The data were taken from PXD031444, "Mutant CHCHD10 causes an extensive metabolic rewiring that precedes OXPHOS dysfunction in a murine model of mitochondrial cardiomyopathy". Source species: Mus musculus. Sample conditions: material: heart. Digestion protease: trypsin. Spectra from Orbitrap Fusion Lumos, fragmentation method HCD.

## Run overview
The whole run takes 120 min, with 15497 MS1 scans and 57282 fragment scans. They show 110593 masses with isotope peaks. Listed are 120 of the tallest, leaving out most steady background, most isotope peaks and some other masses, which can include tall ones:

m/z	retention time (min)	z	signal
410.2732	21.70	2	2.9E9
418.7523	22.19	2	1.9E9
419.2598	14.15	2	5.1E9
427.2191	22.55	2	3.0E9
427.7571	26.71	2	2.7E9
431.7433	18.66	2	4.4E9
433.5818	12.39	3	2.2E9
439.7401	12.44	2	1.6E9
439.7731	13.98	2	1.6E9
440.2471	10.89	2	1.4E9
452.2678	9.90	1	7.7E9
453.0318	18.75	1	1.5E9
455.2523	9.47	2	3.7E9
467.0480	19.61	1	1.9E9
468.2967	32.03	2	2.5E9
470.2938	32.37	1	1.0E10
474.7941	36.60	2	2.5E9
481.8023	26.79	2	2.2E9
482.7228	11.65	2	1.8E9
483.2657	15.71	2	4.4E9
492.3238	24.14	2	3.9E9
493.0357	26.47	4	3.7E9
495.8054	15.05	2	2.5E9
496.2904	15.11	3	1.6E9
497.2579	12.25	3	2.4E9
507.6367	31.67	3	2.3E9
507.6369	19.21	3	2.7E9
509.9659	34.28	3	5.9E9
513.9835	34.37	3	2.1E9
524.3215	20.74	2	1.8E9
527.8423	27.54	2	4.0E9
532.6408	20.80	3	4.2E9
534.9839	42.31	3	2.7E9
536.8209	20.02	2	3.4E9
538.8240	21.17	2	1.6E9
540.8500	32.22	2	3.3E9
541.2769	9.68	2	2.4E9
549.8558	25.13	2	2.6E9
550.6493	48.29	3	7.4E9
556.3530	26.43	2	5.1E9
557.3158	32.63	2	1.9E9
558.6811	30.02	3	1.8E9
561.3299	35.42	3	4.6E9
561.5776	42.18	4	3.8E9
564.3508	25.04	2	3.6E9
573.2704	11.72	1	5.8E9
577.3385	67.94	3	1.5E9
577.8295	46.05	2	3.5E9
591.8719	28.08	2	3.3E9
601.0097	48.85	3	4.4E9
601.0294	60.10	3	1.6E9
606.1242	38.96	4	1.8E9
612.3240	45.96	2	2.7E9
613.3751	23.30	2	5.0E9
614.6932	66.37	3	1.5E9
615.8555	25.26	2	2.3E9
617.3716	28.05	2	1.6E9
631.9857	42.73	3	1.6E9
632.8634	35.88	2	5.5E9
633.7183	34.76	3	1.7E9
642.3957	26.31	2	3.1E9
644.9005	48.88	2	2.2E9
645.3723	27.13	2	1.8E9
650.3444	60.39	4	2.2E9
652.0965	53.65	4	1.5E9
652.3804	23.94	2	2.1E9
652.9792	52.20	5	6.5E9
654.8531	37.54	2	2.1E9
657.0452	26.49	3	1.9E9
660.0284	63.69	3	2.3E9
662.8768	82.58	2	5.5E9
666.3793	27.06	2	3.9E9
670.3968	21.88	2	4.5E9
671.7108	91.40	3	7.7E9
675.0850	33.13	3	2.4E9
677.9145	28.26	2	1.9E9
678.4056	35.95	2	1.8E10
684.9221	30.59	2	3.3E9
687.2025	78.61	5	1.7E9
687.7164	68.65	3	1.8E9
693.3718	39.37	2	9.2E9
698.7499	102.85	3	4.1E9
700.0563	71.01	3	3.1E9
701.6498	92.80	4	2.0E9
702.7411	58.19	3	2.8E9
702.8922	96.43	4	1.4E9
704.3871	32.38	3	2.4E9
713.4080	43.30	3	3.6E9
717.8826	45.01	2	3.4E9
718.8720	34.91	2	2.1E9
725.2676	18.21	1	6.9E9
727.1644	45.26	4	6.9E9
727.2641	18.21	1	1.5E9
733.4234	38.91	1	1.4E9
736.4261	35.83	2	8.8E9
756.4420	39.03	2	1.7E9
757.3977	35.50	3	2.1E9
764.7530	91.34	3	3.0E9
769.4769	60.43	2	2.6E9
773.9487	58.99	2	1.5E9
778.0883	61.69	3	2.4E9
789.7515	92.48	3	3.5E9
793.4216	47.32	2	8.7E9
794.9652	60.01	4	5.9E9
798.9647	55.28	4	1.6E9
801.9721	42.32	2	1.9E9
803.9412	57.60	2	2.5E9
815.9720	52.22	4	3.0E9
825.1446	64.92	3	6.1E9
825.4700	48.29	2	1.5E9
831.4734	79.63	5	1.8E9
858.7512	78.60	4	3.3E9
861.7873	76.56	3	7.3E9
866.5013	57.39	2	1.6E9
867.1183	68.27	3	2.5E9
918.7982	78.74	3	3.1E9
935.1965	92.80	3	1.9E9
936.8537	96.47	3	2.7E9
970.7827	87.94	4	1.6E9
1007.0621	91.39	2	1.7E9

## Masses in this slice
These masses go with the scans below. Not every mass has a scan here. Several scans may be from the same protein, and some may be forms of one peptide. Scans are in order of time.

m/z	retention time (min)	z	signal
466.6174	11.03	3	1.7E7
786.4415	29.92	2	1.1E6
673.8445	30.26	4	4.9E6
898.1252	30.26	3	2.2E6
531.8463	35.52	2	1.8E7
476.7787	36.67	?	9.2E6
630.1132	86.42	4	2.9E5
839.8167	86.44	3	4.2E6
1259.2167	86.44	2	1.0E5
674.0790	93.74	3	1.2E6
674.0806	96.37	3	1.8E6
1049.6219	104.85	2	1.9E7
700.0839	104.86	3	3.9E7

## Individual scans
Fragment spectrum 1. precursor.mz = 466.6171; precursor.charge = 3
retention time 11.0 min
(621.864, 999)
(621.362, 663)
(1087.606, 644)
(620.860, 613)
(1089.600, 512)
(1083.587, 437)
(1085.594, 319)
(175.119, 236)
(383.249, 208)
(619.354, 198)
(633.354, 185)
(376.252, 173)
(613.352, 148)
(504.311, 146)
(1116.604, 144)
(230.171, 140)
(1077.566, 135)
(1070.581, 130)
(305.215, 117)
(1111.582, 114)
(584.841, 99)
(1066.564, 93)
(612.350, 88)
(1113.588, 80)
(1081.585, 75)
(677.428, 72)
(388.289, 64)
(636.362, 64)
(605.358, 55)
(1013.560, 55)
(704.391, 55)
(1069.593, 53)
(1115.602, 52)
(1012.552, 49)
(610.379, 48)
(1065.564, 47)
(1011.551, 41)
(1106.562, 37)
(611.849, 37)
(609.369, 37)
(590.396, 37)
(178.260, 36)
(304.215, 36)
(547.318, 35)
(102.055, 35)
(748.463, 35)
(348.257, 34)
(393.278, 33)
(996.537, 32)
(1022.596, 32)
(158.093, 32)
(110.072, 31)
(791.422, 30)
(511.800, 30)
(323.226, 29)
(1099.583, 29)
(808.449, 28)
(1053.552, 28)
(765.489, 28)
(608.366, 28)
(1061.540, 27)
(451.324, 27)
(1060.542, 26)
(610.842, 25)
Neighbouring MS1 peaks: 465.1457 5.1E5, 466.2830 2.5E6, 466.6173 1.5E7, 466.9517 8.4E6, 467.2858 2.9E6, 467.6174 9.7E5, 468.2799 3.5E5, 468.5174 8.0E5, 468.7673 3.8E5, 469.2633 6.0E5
Ion assignments:
175.12	y1 +R
304.22	y2++ +K[TMTpro]
765.49	y4 +AS
383.25	y4++
1022.60	y6 +QE
511.80	y6++
376.25	b1 +[TMTpro]-A
504.31	b2 +Q
633.35	b3 +E
704.39	b4 +A
791.42	b5 +S
158.09	y1-NH3
590.40	y2-NH3
677.43	y3-NH3
748.46	y4-NH3
348.26	a1
605.36	a3
102.06	imm E
305.22	cleaved tag
Candidate peptides:
#1 [TMTpro]-AQEASK[TMTpro]R, very strong, 99%

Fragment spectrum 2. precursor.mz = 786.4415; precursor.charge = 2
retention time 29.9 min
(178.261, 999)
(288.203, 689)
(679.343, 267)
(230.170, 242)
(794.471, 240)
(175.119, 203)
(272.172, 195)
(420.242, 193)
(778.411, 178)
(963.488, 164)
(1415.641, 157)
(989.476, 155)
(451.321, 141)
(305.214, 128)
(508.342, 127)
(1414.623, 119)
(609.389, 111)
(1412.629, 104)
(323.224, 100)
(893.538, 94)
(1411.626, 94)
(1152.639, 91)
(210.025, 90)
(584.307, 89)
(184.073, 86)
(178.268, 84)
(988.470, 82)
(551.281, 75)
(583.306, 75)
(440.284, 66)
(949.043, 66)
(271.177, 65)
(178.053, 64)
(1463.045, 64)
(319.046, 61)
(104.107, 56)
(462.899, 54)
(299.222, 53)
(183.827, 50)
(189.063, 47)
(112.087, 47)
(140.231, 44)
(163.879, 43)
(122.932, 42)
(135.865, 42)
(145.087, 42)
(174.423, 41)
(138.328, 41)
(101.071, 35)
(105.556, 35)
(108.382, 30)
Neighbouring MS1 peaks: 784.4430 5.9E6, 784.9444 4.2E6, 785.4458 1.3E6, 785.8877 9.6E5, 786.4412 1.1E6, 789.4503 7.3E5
Ion assignments:
451.32	y1 +K[TMTpro]
508.34	y2 +G
609.39	y3 +T
794.47	y5 +GQ
893.54	y6 +V
1152.64	y8 +MQ
420.24	b1 +[TMTpro]-D
551.28	b2 +M
679.34	b3 +Q
778.41	b4 +V
963.49	b6 +GQ
101.07	imm Q
305.21	cleaved tag
Candidate peptides:
#1 [TMTpro]-DMQVGQTGK[TMTpro], very strong, 99%

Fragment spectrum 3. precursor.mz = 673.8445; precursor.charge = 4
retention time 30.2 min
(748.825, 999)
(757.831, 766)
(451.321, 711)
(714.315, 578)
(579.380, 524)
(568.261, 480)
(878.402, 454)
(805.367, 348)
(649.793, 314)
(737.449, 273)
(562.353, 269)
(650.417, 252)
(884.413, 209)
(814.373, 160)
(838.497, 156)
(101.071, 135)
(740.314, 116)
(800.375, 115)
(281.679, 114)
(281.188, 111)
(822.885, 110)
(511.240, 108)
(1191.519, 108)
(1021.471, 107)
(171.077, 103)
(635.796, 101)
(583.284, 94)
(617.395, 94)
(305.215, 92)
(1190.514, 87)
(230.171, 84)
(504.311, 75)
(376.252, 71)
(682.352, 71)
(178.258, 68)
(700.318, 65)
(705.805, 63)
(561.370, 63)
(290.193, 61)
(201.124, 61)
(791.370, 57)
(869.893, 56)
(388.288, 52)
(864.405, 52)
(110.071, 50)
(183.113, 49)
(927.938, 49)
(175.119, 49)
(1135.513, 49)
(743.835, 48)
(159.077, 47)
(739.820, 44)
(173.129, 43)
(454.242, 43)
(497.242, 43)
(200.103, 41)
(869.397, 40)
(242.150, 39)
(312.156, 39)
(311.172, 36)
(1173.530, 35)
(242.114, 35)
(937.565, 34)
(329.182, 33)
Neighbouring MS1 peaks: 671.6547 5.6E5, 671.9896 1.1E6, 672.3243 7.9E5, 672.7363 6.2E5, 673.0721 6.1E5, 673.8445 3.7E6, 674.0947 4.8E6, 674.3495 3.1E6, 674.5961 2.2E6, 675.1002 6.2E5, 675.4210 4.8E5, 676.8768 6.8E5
Ion assignments:
451.32	y1 +K[TMTpro]
579.38	y2 +Q
290.19	y2++
650.42	y3 +A
737.45	y4 +S
838.50	y5 +T
937.57	y6 +V
454.24	b4
583.28	b5 +E
682.35	b6 +V
884.41	b8 +SD
1021.47	b9 +H
511.24	b9++
1135.51	b10 +N
568.26	b10++
649.79	b11++ +Y
714.32	b12++ +E
757.83	b13++ +S
814.37	b14++ +I
878.40	b15++ +Q
927.94	b16++ +V
561.37	y2-H2O
562.35	y2-NH3
281.68	y2-NH3++
705.81	b12-NH3++
748.83	b13-H2O++
805.37	b14-H2O++
869.40	b15-H2O++
869.89	b15-NH3++
159.08	SA internal
173.13	SI-CO internal
183.11	SI-H2O internal
200.10	AQ internal
201.12	SI internal
242.15	IQ internal
311.17	SIQ-H2O internal
329.18	SIQ internal
101.07	imm Q
110.07	imm H
305.22	cleaved tag
Candidate peptides:
#1 RAPEEVSDHNYESIQVTSAQK[TMTpro], very strong, 99%

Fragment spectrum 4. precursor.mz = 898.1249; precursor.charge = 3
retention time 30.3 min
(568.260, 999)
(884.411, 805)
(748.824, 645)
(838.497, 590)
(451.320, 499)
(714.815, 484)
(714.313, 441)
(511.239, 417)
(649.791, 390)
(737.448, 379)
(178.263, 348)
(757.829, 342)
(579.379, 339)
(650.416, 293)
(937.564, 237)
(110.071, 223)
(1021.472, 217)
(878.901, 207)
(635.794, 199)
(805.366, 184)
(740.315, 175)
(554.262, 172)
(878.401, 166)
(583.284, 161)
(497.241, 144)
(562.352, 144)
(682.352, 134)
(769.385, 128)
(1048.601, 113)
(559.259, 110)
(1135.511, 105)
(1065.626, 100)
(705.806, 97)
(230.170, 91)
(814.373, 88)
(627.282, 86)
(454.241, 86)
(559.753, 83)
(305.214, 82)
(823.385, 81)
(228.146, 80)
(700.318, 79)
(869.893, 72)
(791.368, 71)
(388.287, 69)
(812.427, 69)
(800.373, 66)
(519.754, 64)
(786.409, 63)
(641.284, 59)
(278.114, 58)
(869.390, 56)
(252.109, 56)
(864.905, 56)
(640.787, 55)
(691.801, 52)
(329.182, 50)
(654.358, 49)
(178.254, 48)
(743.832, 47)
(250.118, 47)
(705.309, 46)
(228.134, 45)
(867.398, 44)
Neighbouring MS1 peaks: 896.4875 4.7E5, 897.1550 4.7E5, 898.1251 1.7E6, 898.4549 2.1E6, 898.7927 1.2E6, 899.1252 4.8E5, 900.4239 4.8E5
The same neutral mass as scan 3, in a different charge state and at about the same time. Recurring here: that scan's b14++, b15++, y1, y2, y3, y4, y5 and y6.
Ion assignments:
451.32	y1 +K[TMTpro]
579.38	y2 +Q
650.42	y3 +A
737.45	y4 +S
838.50	y5 +T
937.56	y6 +V
1065.63	y7 +Q
228.15	b2 +RA
454.24	b4 +PE
583.28	b5 +E
682.35	b6 +V
769.39	b7 +S
884.41	b8 +D
1021.47	b9 +H
511.24	b9++
1135.51	b10 +N
568.26	b10++
649.79	b11++ +Y
714.31	b12++ +E
757.83	b13++ +S
814.37	b14++ +I
878.40	b15++ +Q
562.35	y2-NH3
1048.60	y7-NH3
559.26	b10-H2O++
640.79	b11-H2O++
641.28	b11-NH3++
705.31	b12-H2O++
705.81	b12-NH3++
748.82	b13-H2O++
805.37	b14-H2O++
869.39	b15-H2O++
869.89	b15-NH3++
654.36	a6
228.13	QV internal
250.12	NY-CO internal
252.11	HN internal
278.11	NY internal
329.18	SIQ internal
110.07	imm H
305.21	cleaved tag
714.82	b12++ M+1
878.90	b15++ M+1
Candidate peptides:
#1 RAPEEVSDHNYESIQVTSAQK[TMTpro], very strong, 99%

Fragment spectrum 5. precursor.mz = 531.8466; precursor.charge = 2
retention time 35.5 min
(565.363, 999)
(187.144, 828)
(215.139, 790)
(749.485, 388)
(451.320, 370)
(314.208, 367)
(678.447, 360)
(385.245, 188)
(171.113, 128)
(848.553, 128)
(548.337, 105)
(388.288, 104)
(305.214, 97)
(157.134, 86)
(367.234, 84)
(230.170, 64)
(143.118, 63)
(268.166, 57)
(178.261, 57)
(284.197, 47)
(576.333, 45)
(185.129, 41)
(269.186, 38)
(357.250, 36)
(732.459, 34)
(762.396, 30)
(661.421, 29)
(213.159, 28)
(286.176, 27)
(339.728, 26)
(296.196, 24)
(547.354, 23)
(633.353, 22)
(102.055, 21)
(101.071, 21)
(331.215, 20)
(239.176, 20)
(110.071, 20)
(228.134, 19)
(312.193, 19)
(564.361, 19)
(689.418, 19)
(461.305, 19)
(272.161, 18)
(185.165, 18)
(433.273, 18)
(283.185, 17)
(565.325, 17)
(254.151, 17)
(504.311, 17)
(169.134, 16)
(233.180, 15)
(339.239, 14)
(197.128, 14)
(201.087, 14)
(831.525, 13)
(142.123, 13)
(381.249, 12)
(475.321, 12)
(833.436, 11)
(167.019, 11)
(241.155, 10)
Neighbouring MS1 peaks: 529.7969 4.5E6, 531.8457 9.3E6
Ion assignments:
451.32	y1 +K[TMTpro]
565.36	y2 +N
678.45	y3 +I
749.49	y4 +A
848.55	y5 +V
215.14	b2 +TI
314.21	b3 +V
385.25	b4 +A
547.35	y2-H2O
548.34	y2-NH3
661.42	y3-NH3
732.46	y4-NH3
831.53	y5-NH3
197.13	b2-H2O
296.20	b3-H2O
367.23	b4-H2O
187.14	a2
357.25	a4
143.12	VA-CO internal
157.13	AI-CO internal
171.11	VA internal
185.13	AI internal
185.17	IV-CO internal
213.16	IV internal
228.13	IN internal
284.20	IVA internal
305.21	cleaved tag
Candidate peptides:
#1 TIVAINK[TMTpro], very strong, 99%

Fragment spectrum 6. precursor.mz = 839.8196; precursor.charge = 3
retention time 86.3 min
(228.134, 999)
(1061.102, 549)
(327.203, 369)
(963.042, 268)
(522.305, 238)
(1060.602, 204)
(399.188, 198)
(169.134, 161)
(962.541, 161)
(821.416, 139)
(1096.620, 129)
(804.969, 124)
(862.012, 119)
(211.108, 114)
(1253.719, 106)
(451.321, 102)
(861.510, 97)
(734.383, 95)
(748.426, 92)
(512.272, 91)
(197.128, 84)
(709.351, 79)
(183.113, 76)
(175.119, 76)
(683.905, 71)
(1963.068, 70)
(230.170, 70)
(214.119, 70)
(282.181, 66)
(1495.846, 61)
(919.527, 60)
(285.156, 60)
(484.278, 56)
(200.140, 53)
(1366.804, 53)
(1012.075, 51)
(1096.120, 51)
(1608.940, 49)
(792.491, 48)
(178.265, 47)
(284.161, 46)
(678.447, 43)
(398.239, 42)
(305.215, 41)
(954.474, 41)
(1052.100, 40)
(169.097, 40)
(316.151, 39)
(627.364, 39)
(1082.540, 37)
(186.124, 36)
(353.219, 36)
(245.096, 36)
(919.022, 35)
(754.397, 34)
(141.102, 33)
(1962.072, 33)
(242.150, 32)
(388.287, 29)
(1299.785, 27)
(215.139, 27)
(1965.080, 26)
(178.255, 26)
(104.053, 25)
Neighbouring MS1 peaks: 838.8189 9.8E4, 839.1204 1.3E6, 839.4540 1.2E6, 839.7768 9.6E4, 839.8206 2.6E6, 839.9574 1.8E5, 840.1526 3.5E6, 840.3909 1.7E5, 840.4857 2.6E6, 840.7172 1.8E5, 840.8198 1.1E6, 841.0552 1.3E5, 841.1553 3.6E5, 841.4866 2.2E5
Ion assignments:
175.12	y1 +R
522.31	y4 +TFV
734.38	y6 +PD
821.42	y7 +S
1253.72	y8 +K[TMTpro]
627.36	y8++
1366.80	y9 +I
683.91	y9++
1495.85	y10 +E
748.43	y10++
1608.94	y11 +I
804.97	y11++
861.51	y12++ +I
919.02	y13++ +D
962.54	y14++ +S
1012.08	y15++ +V
1060.60	y16++ +P
1096.12	y17++ +A
228.13	b2 +LN
327.20	b3 +V
398.24	b4 +A
211.11	b2-NH3
200.14	a2
141.10	AP-CO internal
169.10	AP internal
169.13	PV-CO internal
186.12	NV-CO internal
197.13	PV internal
214.12	NV internal
284.16	PVS internal
285.16	NVA internal
316.15	SDI internal
399.19	PVSD internal
512.27	PVSDI internal
305.22	cleaved tag
862.01	y12++ M+1
919.53	y13++ M+1
963.04	y14++ M+1
1096.62	y17++ M+1
Candidate peptides:
#1 LNVAPVSDIIEIK[TMTpro]SPDTFVR, strong, 90%

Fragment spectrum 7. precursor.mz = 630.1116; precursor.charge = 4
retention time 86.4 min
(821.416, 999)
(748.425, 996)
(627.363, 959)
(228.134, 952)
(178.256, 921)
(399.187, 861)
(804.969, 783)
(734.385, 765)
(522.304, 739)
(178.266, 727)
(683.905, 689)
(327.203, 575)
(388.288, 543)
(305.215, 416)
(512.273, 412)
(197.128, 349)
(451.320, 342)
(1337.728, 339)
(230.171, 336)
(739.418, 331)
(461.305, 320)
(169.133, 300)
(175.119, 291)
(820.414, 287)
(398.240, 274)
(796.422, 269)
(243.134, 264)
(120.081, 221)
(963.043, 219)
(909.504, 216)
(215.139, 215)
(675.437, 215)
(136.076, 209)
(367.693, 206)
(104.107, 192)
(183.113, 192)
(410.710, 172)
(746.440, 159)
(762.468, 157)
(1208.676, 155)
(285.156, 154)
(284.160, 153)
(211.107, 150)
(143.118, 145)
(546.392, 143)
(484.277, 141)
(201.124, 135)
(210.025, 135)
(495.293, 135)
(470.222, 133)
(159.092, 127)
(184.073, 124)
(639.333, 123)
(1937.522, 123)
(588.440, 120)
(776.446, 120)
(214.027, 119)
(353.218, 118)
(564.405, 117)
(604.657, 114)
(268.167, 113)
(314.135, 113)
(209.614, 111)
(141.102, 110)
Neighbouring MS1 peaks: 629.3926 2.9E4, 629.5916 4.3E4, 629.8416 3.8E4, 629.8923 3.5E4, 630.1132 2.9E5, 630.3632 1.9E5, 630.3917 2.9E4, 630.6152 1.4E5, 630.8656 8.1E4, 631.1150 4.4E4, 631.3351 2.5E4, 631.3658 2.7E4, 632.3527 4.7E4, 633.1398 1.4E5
The same neutral mass as scan 6, in a different charge state and at about the same time. Recurring here: scan 6's y1, y4, y6, y7, y8++, y9++, y10++ and y11++.
Ion assignments:
175.12	y1 +R
522.30	y4 +TFV
734.39	y6 +PD
367.69	y6++
821.42	y7 +S
627.36	y8++ +K[TMTpro]
683.91	y9++ +I
748.43	y10++ +E
804.97	y11++ +I
228.13	b2 +LN
327.20	b3 +V
398.24	b4 +A
495.29	b5 +P
796.42	b8 +VSD
909.50	b9 +I
739.42	y10-H2O++
211.11	b2-NH3
169.13	PV-CO internal
197.13	PV internal
215.14	IE-CO internal
243.13	IE internal
268.17	VAP internal
284.16	PVS internal
285.16	NVA internal
314.14	PDT internal
399.19	PVSD internal
512.27	PVSDI internal
546.39	IK[TMTpro] internal
675.44	EIK[TMTpro] internal
762.47	EIK[TMTpro]S internal
120.08	imm F
305.22	cleaved tag
Candidate peptides:
#1 LNVAPVSDIIEIK[TMTpro]SPDTFVR, very strong, 99%

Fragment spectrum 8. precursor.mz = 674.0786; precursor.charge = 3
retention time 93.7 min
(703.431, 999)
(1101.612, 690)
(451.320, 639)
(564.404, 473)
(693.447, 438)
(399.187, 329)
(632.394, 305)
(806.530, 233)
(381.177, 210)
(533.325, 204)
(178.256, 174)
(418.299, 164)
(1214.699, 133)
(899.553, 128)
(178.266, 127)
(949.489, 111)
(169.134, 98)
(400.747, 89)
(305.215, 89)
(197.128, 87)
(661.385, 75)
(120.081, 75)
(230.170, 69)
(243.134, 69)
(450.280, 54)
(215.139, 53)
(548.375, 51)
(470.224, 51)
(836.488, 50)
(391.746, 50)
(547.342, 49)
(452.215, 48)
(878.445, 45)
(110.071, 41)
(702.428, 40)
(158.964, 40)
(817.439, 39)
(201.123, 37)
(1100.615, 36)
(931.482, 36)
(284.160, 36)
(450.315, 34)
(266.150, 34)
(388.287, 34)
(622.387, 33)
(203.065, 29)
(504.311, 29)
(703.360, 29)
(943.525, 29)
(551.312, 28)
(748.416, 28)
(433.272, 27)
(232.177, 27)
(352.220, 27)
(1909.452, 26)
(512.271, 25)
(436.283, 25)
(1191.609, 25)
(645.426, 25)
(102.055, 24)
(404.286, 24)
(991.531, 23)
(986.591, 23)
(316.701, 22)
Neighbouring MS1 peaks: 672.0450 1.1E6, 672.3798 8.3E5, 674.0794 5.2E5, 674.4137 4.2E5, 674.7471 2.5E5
Ion assignments:
451.32	y1 +K[TMTpro]
564.40	y2 +I
693.45	y3 +E
806.53	y4 +I
418.30	b1 +[TMTpro]-L
533.33	b2 +N[Deamidated]
632.39	b3 +V
703.43	b4 +A
899.55	b6 +PV
986.59	b7 +S
1101.61	b8 +D
1214.70	b9 +I
169.13	PV-CO internal
197.13	PV internal
203.07	SD internal
215.14	IE-CO internal
243.13	IE internal
266.15	PVS-H2O internal
284.16	PVS internal
399.19	PVSD internal
512.27	PVSDI internal
102.06	imm E
305.22	cleaved tag
Candidate peptides:
#1 [TMTpro]-LN[Deamidated]VAPVSDIIEIK[TMTpro], very strong, 99%

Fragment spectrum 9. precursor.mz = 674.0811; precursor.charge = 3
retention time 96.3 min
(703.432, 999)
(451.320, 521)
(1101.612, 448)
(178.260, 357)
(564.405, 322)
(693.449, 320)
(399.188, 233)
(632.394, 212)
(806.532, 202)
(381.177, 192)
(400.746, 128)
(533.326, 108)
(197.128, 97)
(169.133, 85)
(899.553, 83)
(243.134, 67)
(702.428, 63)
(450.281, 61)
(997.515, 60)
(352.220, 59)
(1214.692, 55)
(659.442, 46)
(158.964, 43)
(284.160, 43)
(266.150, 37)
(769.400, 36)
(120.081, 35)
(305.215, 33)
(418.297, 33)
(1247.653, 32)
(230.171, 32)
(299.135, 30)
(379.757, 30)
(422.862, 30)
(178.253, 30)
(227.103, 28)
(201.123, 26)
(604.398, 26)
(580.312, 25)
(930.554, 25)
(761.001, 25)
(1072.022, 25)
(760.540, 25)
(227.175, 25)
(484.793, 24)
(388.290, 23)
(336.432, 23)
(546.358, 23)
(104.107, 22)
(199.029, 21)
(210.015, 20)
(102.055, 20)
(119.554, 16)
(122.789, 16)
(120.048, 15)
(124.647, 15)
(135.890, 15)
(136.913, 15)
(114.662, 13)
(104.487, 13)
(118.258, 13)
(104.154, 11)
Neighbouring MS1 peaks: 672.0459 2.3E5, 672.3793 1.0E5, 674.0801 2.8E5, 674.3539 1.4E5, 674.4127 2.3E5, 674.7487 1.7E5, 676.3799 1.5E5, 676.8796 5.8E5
The same precursor as scan 8, but 3 min later. Recurring here: that scan's b4, b6, b8, b9, y1, y2, y3 and y4.
Ion assignments:
451.32	y1 +K[TMTpro]
564.41	y2 +I
693.45	y3 +E
806.53	y4 +I
418.30	b1 +[TMTpro]-L
533.33	b2 +N[Deamidated]
632.39	b3 +V
703.43	b4 +A
899.55	b6 +PV
1101.61	b8 +SD
1214.69	b9 +I
604.40	a3
169.13	PV-CO internal
197.13	PV internal
227.18	II internal
243.13	IE internal
266.15	PVS-H2O internal
284.16	PVS internal
399.19	PVSD internal
102.06	imm E
305.22	cleaved tag
Candidate peptides:
#1 [TMTpro]-LN[Deamidated]VAPVSDIIEIK[TMTpro], very strong, 99%

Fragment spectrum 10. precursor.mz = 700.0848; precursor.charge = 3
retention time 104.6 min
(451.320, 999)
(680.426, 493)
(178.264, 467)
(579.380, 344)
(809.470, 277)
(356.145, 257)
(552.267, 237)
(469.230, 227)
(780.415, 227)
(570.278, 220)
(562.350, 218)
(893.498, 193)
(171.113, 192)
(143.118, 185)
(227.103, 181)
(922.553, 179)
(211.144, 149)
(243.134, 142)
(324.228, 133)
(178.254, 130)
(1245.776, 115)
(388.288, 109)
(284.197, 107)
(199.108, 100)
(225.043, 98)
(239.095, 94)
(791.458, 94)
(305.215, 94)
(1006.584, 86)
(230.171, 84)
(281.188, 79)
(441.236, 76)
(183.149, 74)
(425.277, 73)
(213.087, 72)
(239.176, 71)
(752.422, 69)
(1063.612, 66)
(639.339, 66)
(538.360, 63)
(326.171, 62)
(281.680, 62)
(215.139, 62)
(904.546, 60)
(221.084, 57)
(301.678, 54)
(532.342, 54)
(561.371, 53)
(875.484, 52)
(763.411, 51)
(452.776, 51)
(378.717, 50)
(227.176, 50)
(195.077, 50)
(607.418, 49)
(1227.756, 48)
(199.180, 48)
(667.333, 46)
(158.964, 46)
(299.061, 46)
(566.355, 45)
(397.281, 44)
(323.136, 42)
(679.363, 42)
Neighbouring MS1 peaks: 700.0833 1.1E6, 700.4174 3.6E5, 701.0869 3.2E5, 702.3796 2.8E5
Ion assignments:
451.32	y1 +K[TMTpro]
579.38	y2 +Q
680.43	y3 +T
809.47	y4 +E
922.55	y5 +L
1245.78	y8 +PLI
171.11	b2 +GL
284.20	b3 +L
639.34	b6 +PEE
752.42	b7 +L
1063.61	b10 +TPL
561.37	y2-H2O
562.35	y2-NH3
281.68	y2-NH3++
791.46	y4-H2O
904.55	y5-H2O
452.78	y5-H2O++
566.36	y7-NH3++
1227.76	y8-H2O
143.12	a2
183.15	LP-CO internal
199.11	TP internal
199.18	LL-CO internal
211.14	LP internal
215.14	LT internal
227.10	PE internal
227.18	LL internal
243.13	EL internal
324.23	LLP internal
356.15	PEE internal
425.28	LTPL internal
441.24	ELTP internal
469.23	LPEE internal
570.28	PEELT internal
667.33	PEELTP internal
305.22	cleaved tag
Candidate peptides:
#1 GLLPEELTPLILETQK[TMTpro], very strong, 99%

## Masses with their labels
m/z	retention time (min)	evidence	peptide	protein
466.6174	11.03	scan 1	[TMTpro]-AQEASK[TMTpro]R	Ech1
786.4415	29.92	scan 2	[TMTpro]-DMQVGQTGK[TMTpro]	Etfa
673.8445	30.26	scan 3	RAPEEVSDHNYESIQVTSAQK[TMTpro]	Ech1
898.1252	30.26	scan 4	RAPEEVSDHNYESIQVTSAQK[TMTpro]	Ech1
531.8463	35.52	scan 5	TIVAINK[TMTpro]	Etfa
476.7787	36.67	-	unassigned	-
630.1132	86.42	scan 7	LNVAPVSDIIEIK[TMTpro]SPDTFVR	Etfa
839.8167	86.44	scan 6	LNVAPVSDIIEIK[TMTpro]SPDTFVR	Etfa
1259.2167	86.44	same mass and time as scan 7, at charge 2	LNVAPVSDIIEIK[TMTpro]SPDTFVR	Etfa
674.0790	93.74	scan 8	[TMTpro]-LN[Deamidated]VAPVSDIIEIK[TMTpro]	Etfa
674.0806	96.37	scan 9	[TMTpro]-LN[Deamidated]VAPVSDIIEIK[TMTpro]	Etfa
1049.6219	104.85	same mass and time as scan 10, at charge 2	GLLPEELTPLILETQK[TMTpro]	Etfa
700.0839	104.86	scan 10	GLLPEELTPLILETQK[TMTpro]	Etfa

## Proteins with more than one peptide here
- Scans 1, 3 and 4: 2 peptides of Delta(3,5)-Delta(2,4)-dienoyl-CoA isomerase, mitochondrial (Ech1, O35459). These scans cover residues 38-64 of its 327 residues.
- Scans 2, 5, 6, 7, 8, 9 and 10: 5 peptides of Electron transfer flavoprotein subunit alpha, mitochondrial (Etfa, Q99LC5). These scans cover residues 86-101, 127-146, 260-268 and 295-301 of its 333 residues.